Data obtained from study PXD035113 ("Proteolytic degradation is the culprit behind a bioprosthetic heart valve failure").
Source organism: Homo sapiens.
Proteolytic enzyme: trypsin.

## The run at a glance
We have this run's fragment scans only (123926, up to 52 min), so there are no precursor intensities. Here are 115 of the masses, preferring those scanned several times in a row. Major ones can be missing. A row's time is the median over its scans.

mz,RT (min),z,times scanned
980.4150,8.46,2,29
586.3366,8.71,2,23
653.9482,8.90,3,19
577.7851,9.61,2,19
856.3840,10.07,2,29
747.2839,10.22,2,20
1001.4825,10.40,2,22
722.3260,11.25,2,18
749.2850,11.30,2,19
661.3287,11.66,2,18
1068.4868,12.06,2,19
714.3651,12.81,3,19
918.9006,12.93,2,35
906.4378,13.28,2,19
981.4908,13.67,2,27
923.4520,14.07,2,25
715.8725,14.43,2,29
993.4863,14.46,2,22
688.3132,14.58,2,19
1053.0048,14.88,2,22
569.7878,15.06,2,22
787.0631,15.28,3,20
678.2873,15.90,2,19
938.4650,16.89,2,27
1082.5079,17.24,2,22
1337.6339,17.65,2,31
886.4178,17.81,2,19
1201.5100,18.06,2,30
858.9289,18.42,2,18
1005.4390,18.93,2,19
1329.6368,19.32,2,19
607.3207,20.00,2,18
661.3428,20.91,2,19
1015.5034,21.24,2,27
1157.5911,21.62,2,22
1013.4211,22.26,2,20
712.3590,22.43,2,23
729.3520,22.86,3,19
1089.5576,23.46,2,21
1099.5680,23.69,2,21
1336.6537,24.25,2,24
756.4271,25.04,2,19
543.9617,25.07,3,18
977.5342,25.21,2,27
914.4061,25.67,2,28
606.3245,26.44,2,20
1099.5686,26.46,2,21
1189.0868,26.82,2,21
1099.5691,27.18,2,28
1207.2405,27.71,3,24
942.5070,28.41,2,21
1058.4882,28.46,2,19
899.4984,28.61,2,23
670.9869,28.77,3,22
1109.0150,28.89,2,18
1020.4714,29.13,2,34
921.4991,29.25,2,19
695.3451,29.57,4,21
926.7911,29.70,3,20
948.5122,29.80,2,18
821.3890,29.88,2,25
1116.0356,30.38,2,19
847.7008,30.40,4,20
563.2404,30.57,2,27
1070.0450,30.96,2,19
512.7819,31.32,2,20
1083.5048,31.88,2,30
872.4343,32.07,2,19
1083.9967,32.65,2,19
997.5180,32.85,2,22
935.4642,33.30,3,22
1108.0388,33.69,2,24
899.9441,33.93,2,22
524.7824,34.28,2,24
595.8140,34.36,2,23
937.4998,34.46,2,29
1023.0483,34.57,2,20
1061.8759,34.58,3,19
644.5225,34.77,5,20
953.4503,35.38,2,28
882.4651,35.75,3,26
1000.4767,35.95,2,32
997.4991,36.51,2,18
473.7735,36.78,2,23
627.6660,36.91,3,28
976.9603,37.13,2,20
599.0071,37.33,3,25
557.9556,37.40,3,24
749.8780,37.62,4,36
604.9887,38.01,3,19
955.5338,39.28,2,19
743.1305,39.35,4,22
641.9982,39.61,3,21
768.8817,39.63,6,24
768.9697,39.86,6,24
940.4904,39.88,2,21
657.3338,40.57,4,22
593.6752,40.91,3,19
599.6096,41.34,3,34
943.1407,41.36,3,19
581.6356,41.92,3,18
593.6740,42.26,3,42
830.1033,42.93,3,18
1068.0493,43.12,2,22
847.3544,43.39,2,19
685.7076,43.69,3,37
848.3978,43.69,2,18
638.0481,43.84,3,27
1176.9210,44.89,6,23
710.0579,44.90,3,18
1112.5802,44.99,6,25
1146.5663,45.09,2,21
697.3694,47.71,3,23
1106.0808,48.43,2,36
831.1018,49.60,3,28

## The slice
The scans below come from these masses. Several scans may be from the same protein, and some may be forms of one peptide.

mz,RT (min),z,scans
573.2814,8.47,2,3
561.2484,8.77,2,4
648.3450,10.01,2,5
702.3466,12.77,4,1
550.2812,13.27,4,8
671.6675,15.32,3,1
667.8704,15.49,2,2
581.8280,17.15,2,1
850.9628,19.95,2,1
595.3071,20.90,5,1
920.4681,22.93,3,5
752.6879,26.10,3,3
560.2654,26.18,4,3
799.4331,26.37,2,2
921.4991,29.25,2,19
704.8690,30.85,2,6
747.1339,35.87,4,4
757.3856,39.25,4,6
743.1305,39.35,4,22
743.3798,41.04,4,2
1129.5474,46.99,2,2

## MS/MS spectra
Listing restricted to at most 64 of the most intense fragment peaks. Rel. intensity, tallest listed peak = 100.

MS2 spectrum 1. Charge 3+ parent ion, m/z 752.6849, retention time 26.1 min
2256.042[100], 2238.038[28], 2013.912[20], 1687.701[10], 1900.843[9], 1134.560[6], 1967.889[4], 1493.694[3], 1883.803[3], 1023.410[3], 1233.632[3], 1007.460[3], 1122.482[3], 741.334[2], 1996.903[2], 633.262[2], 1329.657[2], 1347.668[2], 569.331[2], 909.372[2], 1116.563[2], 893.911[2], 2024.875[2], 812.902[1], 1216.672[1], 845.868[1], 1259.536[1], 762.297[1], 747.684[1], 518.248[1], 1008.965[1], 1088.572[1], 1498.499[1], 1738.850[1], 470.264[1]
Fragment assignments: 470.264 [b4], 569.331 [b5], 633.262 [y5], 762.297 [y6], 893.911 [y15++], 909.372 [y7], 1007.460 [y17++], 1023.410 [y8], 1116.563 [b10-H2O], 1122.482 [y9], 1134.560 [b10], 1233.632 [b11], 1259.536 [y10], 1329.657 [b12-H2O], 1347.668 [b12], 1687.701 [y14], 1738.850 [b15], 1883.803 [y16-NH3], 1900.843 [y16], 1967.889 [b17], 1996.903 [y17-NH3], 2013.912 [y17], 2256.042 [precursor]
Assignment: EIINVGHSFHVNFEDNDNR
Certainty: secure, 99%
Not ruled out: -

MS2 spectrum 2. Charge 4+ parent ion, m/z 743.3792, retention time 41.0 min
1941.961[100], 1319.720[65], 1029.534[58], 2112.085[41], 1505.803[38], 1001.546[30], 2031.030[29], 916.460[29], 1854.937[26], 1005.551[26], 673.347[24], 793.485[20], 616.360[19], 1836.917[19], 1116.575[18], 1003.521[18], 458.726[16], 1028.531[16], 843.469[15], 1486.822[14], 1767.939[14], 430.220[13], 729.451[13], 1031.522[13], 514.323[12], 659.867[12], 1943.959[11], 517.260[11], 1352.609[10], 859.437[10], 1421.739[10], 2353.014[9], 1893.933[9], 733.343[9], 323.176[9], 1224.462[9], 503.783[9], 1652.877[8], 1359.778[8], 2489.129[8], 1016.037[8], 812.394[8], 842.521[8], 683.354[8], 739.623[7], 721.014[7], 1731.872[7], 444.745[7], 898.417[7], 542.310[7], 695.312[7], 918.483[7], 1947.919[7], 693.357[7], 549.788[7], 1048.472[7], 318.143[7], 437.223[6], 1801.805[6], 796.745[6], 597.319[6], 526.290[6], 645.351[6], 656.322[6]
Fragment assignments: 430.220 [b6++], 458.726 [b7++], 542.310 [b4], 549.788 [b9-H2O++], 645.351 [a5], 656.322 [b5-NH3], 673.347 [b5], 733.343 [b12++], 793.485 [y7], 859.437 [b6], 916.460 [b7], 1001.546 [a8], 1005.551 [y9], 1029.534 [b8], 1116.575 [b9], 1319.720 [y12], 1505.803 [y13], 1652.877 [y14], 1836.917 [y16-H2O], 1854.937 [y16], 1941.961 [y17], 1947.919 [b16-H2O], 2112.085 [y19]
Assignment: KHYLMWGLSSDFWGEKPN[Deamidated]LSYIIGK
Certainty: probable, 90%
Not ruled out: -

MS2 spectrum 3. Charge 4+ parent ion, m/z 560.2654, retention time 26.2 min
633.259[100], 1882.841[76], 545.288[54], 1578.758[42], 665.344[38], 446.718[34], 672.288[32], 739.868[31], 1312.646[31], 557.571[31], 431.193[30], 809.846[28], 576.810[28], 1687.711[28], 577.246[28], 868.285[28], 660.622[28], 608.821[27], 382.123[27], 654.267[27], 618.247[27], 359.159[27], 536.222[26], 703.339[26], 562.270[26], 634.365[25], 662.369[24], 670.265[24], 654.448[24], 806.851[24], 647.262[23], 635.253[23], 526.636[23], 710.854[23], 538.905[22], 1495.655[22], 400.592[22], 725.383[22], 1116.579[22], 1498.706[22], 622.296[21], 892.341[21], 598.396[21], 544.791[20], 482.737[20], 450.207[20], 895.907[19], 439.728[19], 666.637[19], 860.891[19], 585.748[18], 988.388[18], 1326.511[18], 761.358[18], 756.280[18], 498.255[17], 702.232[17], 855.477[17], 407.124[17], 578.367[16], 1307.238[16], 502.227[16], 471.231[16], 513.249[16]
Fragment assignments: no ion series assigned
Assignment: none found

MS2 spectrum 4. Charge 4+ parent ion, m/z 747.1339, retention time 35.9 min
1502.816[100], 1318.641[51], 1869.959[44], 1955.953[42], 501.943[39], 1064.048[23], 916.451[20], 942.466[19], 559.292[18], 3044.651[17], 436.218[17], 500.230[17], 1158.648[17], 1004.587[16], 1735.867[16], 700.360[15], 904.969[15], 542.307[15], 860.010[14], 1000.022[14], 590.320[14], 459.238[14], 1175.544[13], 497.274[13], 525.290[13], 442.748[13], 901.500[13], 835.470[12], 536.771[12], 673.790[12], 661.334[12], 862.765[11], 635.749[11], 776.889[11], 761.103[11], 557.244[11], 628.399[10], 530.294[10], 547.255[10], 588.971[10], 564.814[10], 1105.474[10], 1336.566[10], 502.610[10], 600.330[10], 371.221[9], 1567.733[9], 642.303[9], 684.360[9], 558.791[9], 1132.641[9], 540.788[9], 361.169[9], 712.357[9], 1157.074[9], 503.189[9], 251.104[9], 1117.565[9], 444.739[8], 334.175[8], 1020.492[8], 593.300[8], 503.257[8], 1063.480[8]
Fragment assignments: 525.290 [b4-NH3], 542.307 [b4], 558.791 [b9++], 593.300 [b10-H2O++], 916.451 [b7], 1004.587 [y9], 1064.048 [y19++], 1157.074 [y20++], 1318.641 [b11], 1502.816 [y13-H2O], 1869.959 [y16]
Assignment: KHYLMWGLSSDFW[Oxidation]GEKPNLSYIIGK
Certainty: outside chance, 35%
Not ruled out: -

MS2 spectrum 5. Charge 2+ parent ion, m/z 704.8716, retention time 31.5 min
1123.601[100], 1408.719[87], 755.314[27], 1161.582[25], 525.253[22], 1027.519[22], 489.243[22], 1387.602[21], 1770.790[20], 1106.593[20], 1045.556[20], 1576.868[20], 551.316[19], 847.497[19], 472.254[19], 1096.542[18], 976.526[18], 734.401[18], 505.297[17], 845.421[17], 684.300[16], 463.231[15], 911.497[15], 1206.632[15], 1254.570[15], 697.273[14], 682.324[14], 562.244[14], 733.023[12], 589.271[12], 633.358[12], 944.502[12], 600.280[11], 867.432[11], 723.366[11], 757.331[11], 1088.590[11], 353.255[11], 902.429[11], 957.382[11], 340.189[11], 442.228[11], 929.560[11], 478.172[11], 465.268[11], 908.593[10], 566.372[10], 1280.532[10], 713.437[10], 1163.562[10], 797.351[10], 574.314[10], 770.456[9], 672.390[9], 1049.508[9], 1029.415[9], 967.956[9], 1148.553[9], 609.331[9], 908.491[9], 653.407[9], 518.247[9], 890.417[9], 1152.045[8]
Fragment assignments: 505.297 [y5], 633.358 [y6], 734.401 [y7], 847.497 [y8], 976.526 [y9], 1106.593 [y10-NH3], 1123.601 [y10], 1161.582 [b10]
Assignment: VWFELTQGSITK
Certainty: probable, 90%
Not ruled out: -

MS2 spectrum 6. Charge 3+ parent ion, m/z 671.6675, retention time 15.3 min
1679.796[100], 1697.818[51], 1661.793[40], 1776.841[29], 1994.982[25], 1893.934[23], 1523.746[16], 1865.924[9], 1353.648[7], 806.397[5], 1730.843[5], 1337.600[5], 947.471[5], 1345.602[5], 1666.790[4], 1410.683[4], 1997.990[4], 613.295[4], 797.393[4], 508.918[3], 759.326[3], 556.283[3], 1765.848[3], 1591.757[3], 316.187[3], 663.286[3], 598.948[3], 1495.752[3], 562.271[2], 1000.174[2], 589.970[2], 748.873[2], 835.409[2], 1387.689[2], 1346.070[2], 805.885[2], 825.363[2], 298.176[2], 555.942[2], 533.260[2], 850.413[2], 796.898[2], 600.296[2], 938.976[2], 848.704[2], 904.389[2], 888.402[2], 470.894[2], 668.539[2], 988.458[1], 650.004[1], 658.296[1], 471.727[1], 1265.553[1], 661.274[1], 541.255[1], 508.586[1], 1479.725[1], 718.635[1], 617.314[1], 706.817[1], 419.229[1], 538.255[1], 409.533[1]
Fragment assignments: 298.176 [y3-H2O], 316.187 [y3], 613.295 [b10++], 796.898 [b14-H2O++], 797.393 [b14-NH3++], 805.885 [b14++], 888.402 [b7], 947.471 [b17++], 1353.648 [b11], 1410.683 [b12], 1495.752 [a13], 1523.746 [b13], 1679.796 [b15-H2O], 1697.818 [b15], 1776.841 [b16-H2O], 1893.934 [b17]
Assignment: HKVYAC[Carbamidomethyl]EVTHQGLSSPVT
Certainty: favoured, 65%
Not ruled out: -

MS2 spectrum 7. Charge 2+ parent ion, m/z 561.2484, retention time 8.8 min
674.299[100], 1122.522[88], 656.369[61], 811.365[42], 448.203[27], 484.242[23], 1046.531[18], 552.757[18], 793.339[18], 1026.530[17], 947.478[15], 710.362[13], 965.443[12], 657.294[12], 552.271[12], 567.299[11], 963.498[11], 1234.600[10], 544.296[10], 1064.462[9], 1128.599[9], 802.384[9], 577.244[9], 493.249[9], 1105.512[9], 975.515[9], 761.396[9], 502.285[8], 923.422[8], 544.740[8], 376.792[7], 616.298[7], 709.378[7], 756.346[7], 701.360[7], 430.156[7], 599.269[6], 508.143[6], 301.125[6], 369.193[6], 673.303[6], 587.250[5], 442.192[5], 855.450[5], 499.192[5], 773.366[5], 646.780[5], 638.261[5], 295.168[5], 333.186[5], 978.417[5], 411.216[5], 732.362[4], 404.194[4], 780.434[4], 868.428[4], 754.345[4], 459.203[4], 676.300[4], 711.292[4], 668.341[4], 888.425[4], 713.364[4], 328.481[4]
Fragment assignments: 448.203 [b3], 484.242 [internal PEKE], 577.244 [y5], 599.269 [internal PEKED], 674.299 [b5], 802.384 [b6], 811.365 [y7]
Assignment: FYHPEKEDG
Certainty: probable, 95%
Not ruled out: -

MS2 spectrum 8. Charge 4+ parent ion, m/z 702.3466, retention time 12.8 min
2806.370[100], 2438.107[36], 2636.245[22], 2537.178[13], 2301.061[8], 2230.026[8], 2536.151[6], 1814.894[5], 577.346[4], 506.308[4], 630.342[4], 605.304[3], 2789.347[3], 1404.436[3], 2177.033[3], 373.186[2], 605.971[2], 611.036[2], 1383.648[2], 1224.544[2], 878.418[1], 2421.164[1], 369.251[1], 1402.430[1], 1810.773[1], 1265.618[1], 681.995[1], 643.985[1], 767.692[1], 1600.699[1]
Fragment assignments: 369.251 [b4], 373.186 [y7++], 506.308 [b5], 577.346 [b6], 605.304 [y18+++], 630.342 [y6], 681.995 [y20+++], 767.692 [y23+++], 2177.033 [b22], 2230.026 [y22], 2301.061 [y23], 2438.107 [y24], 2537.178 [y25], 2636.245 [y26], 2806.370 [precursor]
Assignment: AVVVHAGEDDLGRGGNQASVEN[Deamidated]GNAGRR
Certainty: probable, 85%
Not ruled out: -

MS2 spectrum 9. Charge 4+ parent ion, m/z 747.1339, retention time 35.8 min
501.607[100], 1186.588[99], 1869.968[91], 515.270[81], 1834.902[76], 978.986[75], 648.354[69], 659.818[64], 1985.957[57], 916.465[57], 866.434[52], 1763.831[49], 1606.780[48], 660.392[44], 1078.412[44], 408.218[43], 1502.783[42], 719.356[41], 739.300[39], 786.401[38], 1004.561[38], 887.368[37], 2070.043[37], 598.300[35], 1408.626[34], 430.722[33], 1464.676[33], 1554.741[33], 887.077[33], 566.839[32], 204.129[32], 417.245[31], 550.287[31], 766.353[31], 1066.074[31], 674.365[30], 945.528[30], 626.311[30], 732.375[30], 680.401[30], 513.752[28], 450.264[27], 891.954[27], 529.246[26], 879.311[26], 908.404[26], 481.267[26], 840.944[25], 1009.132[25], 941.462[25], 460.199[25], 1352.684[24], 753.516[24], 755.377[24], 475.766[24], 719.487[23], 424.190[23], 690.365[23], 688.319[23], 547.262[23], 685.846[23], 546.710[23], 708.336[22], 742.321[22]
Fragment assignments: 515.270 [b8++], 566.839 [y10++], 659.818 [b11++], 680.401 [y6], 891.954 [y15++], 916.465 [b7], 978.986 [y17++], 1004.561 [y9], 1186.588 [b10-NH3], 1502.783 [y13-H2O], 1869.968 [y16], 2070.043 [y18]
Assignment: KHYLMWGLSSDFW[Oxidation]GEKPNLSYIIGK
Certainty: outside chance, 35%
Not ruled out: -

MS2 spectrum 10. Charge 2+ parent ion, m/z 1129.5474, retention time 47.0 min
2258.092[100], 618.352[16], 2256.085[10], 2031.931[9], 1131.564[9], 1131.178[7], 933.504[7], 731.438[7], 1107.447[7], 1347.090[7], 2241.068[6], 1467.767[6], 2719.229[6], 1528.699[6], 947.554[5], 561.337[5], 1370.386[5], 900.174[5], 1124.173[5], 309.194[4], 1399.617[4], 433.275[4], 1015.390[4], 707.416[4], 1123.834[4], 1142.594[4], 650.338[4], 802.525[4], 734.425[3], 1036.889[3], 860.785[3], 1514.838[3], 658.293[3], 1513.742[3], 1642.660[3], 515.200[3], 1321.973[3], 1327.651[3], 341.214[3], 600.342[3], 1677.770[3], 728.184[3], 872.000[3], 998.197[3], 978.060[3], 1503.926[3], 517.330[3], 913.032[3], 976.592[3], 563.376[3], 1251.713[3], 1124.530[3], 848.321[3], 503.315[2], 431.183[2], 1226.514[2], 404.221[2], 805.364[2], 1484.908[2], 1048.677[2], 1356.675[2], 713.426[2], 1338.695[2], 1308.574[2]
Fragment assignments: 341.214 [b3], 600.342 [y5-H2O], 618.352 [y5], 658.293 [b6], 713.426 [y6-H2O], 731.438 [y6], 805.364 [b7], 933.504 [y8], 1308.574 [b11-NH3], 1338.695 [y11], 2258.092 [precursor]
Assignment: VQLSN[Deamidated]DFDEYIMAIEQTIK
Certainty: favoured, 80%
Not ruled out: -

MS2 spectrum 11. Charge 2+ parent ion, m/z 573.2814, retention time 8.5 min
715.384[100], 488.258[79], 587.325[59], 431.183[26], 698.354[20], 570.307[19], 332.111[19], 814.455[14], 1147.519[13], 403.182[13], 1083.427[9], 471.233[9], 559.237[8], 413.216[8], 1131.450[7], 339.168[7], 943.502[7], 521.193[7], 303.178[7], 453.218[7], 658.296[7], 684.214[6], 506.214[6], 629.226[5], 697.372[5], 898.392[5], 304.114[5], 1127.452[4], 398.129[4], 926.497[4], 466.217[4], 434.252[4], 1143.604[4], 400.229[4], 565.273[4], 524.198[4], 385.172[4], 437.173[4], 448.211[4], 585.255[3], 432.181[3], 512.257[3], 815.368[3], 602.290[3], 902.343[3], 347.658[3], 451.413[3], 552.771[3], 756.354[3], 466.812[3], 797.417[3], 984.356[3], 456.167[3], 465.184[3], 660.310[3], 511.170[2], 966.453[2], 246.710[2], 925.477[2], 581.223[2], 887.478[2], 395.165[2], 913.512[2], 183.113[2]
Fragment assignments: 303.178 [y2], 304.114 [a3], 332.111 [b3], 403.182 [a4], 413.216 [internal QVGQ], 431.183 [b4], 471.233 [y4-NH3], 488.258 [y4], 559.237 [b5], 570.307 [y5-NH3], 587.325 [y5], 658.296 [b6], 698.354 [y6-NH3], 715.384 [y6], 797.417 [y7-NH3], 814.455 [y7], 925.477 [y8-H2O], 943.502 [y8]
Assignment: SDEVQVGQQR
Certainty: secure, 99%
Not ruled out: -

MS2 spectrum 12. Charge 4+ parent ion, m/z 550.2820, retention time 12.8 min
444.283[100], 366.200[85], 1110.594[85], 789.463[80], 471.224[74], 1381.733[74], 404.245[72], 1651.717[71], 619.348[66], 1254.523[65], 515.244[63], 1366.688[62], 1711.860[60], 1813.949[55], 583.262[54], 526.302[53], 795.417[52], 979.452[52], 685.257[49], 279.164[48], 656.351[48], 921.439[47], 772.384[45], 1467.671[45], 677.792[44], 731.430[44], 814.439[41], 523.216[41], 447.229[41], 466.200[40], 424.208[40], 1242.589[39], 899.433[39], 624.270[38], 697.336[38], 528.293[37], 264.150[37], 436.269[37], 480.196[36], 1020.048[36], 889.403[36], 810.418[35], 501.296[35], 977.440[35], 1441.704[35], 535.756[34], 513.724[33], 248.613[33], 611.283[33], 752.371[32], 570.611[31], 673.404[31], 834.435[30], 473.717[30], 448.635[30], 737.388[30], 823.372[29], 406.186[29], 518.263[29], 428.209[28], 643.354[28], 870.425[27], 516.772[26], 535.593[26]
Fragment assignments: no ion series assigned
Assignment: unassigned

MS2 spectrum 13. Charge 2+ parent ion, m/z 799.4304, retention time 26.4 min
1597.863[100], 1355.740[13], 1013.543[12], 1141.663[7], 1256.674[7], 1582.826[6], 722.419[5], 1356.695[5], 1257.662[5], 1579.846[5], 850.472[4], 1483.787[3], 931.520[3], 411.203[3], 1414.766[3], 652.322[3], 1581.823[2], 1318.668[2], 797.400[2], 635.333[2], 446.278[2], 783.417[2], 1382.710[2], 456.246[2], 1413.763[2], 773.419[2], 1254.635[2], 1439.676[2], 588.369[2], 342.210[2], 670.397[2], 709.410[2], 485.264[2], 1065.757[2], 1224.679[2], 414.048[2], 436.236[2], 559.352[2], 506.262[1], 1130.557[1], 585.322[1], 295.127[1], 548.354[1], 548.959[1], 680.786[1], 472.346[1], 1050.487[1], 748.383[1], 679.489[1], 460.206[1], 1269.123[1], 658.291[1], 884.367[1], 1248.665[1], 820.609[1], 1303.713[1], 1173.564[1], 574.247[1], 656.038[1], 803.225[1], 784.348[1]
Fragment assignments: 446.278 [y4], 559.352 [y5], 585.322 [b5], 722.419 [y6], 748.383 [b6], 850.472 [y7], 1013.543 [y8], 1248.665 [b10-NH3], 1256.674 [y10], 1355.740 [y11], 1597.863 [precursor]
Assignment: LEVN[Deamidated]KYQYLLTGR
Certainty: uncertain, 40%
Not ruled out: -

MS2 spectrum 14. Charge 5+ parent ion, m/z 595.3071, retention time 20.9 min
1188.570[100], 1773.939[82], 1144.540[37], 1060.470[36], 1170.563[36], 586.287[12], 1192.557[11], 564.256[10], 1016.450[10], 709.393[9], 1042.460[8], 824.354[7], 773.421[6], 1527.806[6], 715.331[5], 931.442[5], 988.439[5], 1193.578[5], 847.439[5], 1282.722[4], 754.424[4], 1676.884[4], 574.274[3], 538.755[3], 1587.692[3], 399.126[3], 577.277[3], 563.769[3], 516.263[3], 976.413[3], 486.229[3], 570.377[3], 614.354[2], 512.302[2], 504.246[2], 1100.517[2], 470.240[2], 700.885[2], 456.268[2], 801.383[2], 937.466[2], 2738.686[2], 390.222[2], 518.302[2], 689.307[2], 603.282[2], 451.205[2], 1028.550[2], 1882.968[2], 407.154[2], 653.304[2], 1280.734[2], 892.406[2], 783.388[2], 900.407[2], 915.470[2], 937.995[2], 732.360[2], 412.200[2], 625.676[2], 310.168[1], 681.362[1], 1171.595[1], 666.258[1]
Fragment assignments: 518.302 [y9-NH3++], 570.377 [y5], 614.354 [b6], 700.885 [y12-NH3++], 709.393 [y12++], 773.421 [y13++], 783.388 [b8-NH3], 1100.517 [b11], 1171.595 [y21-NH3++], 1193.578 [b22-NH3++], 1280.734 [y11], 1527.806 [y13-H2O], 1676.884 [y14], 1773.939 [y15]
Assignment: SLLSNVEGDNAVPMQHNNRPTQPLKGR
Certainty: probable, 90%
Not ruled out: -

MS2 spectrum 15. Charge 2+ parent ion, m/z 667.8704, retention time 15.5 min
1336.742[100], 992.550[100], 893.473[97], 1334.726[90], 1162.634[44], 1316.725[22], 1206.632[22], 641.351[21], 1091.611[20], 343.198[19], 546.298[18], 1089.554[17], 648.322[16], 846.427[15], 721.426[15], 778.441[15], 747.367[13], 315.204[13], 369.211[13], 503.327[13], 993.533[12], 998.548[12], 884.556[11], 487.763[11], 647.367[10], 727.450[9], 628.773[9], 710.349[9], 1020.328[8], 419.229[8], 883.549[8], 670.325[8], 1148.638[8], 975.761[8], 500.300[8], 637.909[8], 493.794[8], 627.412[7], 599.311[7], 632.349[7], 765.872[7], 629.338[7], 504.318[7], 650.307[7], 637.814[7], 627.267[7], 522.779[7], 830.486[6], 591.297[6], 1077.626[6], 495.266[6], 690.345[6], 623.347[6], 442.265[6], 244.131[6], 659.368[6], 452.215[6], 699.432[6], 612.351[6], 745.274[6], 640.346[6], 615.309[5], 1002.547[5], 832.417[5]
Fragment assignments: 244.131 [b3], 315.204 [a4], 343.198 [b4], 442.265 [b5], 487.763 [y9-H2O++], 503.327 [y4], 546.298 [y10++], 623.347 [y12-H2O++], 632.349 [y12++], 659.368 [precursor-NH3++], 721.426 [y6], 778.441 [y7], 832.417 [b9], 893.473 [y8], 992.550 [y9], 1089.554 [b11], 1091.611 [y10], 1162.634 [y11], 1334.726 [precursor]
Assignment: ATAVVDGAFKEVK
Certainty: secure, 99%
Not ruled out: -

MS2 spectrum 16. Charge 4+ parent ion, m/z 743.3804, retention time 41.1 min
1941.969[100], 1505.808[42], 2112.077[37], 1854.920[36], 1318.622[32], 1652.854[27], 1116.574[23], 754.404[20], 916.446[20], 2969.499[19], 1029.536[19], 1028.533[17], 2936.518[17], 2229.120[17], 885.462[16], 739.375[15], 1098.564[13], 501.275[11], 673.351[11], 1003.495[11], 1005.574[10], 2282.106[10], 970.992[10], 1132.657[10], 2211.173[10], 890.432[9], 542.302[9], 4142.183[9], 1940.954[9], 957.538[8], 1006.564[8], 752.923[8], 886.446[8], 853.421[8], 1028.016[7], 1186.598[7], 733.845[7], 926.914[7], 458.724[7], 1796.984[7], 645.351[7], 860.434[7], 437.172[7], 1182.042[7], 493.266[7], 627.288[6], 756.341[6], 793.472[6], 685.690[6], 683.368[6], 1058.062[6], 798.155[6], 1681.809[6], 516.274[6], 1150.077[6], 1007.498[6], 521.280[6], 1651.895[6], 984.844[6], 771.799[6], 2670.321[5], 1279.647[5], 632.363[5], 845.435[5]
Fragment assignments: 458.724 [b7++], 542.302 [b4], 645.351 [a5], 673.351 [b5], 752.923 [y13++], 793.472 [y7], 916.446 [b7], 970.992 [y17++], 1029.536 [b8], 1098.564 [b9-H2O], 1116.574 [b9], 1132.657 [y10], 1318.622 [b11], 1651.895 [y14], 1940.954 [y17], 1941.969 [y17 iso1], 2969.499 [precursor]
Assignment: KHYLMWGLSSDFWGEKPNLSYIIGK as its M+1 isotope
Certainty: probable, 90%
Not ruled out: -

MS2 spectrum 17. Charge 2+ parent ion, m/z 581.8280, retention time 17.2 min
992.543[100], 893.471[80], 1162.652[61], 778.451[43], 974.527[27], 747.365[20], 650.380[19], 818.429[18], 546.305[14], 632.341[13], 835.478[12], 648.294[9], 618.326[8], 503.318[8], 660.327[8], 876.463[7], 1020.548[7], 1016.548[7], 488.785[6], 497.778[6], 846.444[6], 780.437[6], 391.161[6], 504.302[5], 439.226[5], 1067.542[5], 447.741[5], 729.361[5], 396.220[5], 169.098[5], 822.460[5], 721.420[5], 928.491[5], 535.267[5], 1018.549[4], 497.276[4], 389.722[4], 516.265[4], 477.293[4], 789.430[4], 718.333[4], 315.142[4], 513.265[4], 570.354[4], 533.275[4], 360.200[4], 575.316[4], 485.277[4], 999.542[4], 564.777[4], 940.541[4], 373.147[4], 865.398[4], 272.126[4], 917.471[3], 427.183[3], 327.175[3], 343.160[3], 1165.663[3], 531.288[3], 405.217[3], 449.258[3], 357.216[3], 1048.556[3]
Relative to scan 15, this peptide measures about 172.08 Da lighter. Recurring here: scan 15's y4, y6, y7, y8, y9 and y10++. Moved by the same mass: that scan's b9 to 660.327 (b7 here), b11 to 917.471 (b9 here).
Fragment assignments: 272.126 [internal VDG], 343.160 [internal VDGA], 357.216 [y3-H2O], 389.722 [y7++], 391.161 [internal DGAF], 503.318 [y4], 513.265 [b6], 546.305 [y10++], 632.341 [a7], 650.380 [y5], 660.327 [b7], 721.420 [y6], 778.451 [y7], 876.463 [y8-NH3], 893.471 [y8], 917.471 [b9], 974.527 [y9-H2O], 992.543 [y9], 1016.548 [b10]
Assignment: AVVDGAFKEVK
Certainty: secure, 99%
Not ruled out: -

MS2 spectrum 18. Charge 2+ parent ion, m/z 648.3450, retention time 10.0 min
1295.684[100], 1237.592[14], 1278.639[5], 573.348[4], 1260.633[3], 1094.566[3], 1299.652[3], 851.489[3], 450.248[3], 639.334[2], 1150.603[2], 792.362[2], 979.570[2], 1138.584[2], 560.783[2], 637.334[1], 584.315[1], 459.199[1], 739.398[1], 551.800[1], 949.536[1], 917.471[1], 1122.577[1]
Fragment assignments: 450.248 [b5], 573.348 [y4], 584.315 [y10++], 639.334 [precursor-H2O++], 917.471 [y8], 1150.603 [y10-NH3], 1295.684 [precursor]
Assignment: GAHLASADELRR
Certainty: probable, 90%
Not ruled out: -

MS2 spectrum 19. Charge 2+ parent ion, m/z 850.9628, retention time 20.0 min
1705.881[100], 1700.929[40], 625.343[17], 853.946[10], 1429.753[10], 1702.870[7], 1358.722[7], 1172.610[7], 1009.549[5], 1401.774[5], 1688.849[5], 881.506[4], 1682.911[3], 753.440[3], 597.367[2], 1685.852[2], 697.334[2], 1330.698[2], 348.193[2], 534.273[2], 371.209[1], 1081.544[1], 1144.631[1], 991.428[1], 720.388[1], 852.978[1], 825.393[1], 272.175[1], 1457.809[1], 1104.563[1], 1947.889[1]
Fragment assignments: 272.175 [a2], 371.209 [b3], 597.367 [y6], 720.388 [b12-H2O++], 1104.563 [b8], 1144.631 [y10], 1401.774 [y12], 1700.929 [precursor]
Assignment: WLAWYQQKPGKAPK
Certainty: favoured, 65%
Not ruled out: -

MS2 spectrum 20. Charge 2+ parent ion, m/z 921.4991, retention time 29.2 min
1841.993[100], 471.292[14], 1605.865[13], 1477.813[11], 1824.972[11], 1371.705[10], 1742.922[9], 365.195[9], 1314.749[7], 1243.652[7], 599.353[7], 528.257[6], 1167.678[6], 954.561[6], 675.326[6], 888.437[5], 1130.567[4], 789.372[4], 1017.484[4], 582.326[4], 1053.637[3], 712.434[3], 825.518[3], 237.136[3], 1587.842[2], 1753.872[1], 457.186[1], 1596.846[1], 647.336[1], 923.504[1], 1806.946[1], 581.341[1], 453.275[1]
Fragment assignments: 237.136 [b2], 365.195 [b3], 471.292 [y5], 528.257 [b4], 582.326 [y6-NH3], 599.353 [y6], 647.336 [a5], 675.326 [b5], 712.434 [y7], 789.372 [b6], 825.518 [y8], 888.437 [b7], 954.561 [y9], 1017.484 [b8], 1053.637 [y10], 1130.567 [b9], 1167.678 [y11], 1243.652 [b10], 1314.749 [y12], 1371.705 [b11], 1477.813 [y13], 1587.842 [y14-H2O], 1596.846 [b14], 1605.865 [y14], 1742.922 [y15], 1841.993 [precursor]
Assignment: VHQYFNVELIQPGAVK
Certainty: secure, 99%
Not ruled out: -

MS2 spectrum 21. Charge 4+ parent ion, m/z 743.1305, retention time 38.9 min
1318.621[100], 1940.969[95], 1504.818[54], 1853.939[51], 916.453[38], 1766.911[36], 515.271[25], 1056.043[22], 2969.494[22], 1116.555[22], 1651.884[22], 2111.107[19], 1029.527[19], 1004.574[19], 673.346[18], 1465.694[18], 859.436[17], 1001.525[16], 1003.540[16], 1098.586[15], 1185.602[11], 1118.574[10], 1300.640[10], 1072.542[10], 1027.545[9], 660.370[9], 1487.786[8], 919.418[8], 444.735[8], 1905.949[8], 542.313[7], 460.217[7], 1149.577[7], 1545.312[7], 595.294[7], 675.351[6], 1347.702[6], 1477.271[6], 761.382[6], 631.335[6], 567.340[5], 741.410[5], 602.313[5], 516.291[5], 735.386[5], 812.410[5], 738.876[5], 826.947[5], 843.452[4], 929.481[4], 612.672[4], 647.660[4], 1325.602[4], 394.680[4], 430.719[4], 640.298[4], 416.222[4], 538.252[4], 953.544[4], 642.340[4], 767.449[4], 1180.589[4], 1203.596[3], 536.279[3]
Relative to scan 2, the neutral mass is about 0.99 Da lighter. Recurring here: that scan's b4, b5, b6, b7, b8 and b9. Moved by the same mass: scan 2's y9 to 1004.574, y13 to 1504.818, y14 to 1651.884, y16 to 1853.939, y17 to 1940.969.
Fragment assignments: 515.271 [b8++], 542.313 [b4], 602.313 [b10++], 647.660 [y17+++], 673.346 [b5], 738.876 [precursor-NH3++++], 859.436 [b6], 916.453 [b7], 919.418 [b15++], 1004.574 [y9], 1027.545 [y18++], 1029.527 [b8], 1056.043 [y19++], 1116.555 [b9], 1185.602 [b10-H2O], 1203.596 [b10], 1300.640 [b11-H2O], 1318.621 [b11], 1465.694 [b12], 1487.786 [y13-NH3], 1504.818 [y13], 1651.884 [y14], 1766.911 [y15], 1853.939 [y16], 1940.969 [y17], 2111.107 [y19], 2969.494 [precursor]
Assignment: KHYLMWGLSSDFWGEKPNLSYIIGK
Certainty: probable, 90%
Not ruled out: -

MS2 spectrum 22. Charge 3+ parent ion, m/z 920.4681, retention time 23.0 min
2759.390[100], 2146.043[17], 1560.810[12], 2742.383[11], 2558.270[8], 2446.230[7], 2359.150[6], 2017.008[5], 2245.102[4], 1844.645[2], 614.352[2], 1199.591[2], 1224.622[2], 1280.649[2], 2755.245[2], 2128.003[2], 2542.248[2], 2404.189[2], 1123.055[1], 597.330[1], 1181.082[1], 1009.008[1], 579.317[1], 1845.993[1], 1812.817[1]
Fragment assignments: 597.330 [b6-NH3], 614.352 [b6], 1009.008 [y18++], 1123.055 [y20++], 1199.591 [b12], 1560.810 [y13], 2017.008 [y18], 2146.043 [y19], 2245.102 [y20], 2359.150 [y21], 2542.248 [y23-NH3], 2759.390 [precursor]
Assignment: SLLSNVEGDNAVPMQHNNRPTQPLK
Certainty: probable, 90%
Not ruled out: -

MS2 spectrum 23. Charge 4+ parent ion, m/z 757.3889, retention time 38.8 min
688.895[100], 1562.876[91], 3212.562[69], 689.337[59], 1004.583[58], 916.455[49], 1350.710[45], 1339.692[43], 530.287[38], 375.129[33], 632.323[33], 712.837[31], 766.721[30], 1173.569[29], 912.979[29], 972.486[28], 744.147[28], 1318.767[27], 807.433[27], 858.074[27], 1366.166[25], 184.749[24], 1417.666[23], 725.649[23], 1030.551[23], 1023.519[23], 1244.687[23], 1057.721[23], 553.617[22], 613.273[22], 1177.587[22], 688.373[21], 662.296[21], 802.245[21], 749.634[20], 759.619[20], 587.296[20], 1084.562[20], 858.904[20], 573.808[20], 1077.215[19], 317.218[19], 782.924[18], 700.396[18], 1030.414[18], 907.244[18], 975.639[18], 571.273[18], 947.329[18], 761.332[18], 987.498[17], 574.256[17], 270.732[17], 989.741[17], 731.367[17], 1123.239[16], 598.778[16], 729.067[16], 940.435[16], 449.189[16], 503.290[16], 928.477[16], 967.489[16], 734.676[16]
Fragment assignments: 317.218 [y3], 613.273 [b15+++], 688.373 [y12++], 916.455 [b7], 1004.583 [y9], 1084.562 [y19++], 1177.587 [y20++]
Assignment: KHYLMWGLSSDFWGEK[Carbamidomethyl]PNLSYIIGK
Certainty: outside chance, 20%
Not ruled out: KHYLMWGLSSDFWGE[Carbamidomethyl]KPNLSYIIGK - outside chance, 15%
These differ only in where the modification sits.

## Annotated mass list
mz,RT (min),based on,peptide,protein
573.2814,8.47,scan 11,SDEVQVGQQR,C3
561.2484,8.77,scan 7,FYHPEKEDG,C3
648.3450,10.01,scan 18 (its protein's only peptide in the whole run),GAHLASADELRR,SUSD5 (rests on one peptide)
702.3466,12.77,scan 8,AVVVHAGEDDLGRGGNQASVEN[Deamidated]GNAGRR,SOD3
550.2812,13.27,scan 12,not assigned,-
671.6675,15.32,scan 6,HKVYAC[Carbamidomethyl]EVTHQGLSSPVT (uncertain),"Immunoglobulin kappa light chain (P0DOX7) (or a close relative), if the peptide is right"
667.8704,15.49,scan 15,ATAVVDGAFKEVK,PRDX2
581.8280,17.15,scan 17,AVVDGAFKEVK,PRDX2
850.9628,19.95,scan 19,WLAWYQQKPGKAPK (uncertain),"Immunoglobulin kappa light chain (P0DOX7) (or a close relative), if the peptide is right"
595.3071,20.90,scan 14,SLLSNVEGDNAVPMQHNNRPTQPLKGR,CA1
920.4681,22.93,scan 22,SLLSNVEGDNAVPMQHNNRPTQPLK,CA1
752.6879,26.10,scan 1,EIINVGHSFHVNFEDNDNR,CA1
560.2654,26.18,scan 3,not assigned,-
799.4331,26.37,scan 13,LEVN[Deamidated]KYQYLLTGR (only a guess),"TIMP3, if the peptide is right"
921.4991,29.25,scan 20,VHQYFNVELIQPGAVK,C3
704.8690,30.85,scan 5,VWFELTQGSITK,MMRN2
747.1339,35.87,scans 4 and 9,KHYLMWGLSSDFW[Oxidation]GEKPNLSYIIGK (only a guess),"C3, if the peptide is right"
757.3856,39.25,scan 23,KHYLMWGLSSDFWGEK[Carbamidomethyl]PNLSYIIGK (only a guess),"C3, if the peptide is right"
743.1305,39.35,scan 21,KHYLMWGLSSDFWGEKPNLSYIIGK,C3
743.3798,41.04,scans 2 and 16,KHYLMWGLSSDFWGEKPNLSYIIGK as its M+1 isotope,C3
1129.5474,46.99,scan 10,VQLSN[Deamidated]DFDEYIMAIEQTIK (uncertain),"C3, if the peptide is right"

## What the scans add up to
- Scans 1, 14 and 22: 3 peptides of Carbonic anhydrase 1 (CA1, P00915). These scans cover residues 59-77 and 229-255 of its 261 residues.
- Scans 2, 7, 11, 16, 20 and 21: 4 peptides of Complement C3 (C3, P01024). These scans cover residues 1463-1478, 1492-1500, 1573-1582 and 1600-1624 of its 1663 residues. Scans 4, 9, 10 and 23 may belong here too.
- Scans 15 and 17: 2 peptides of Peroxiredoxin-2 (PRDX2, P32119). These scans cover residues 17-29 of its 198 residues.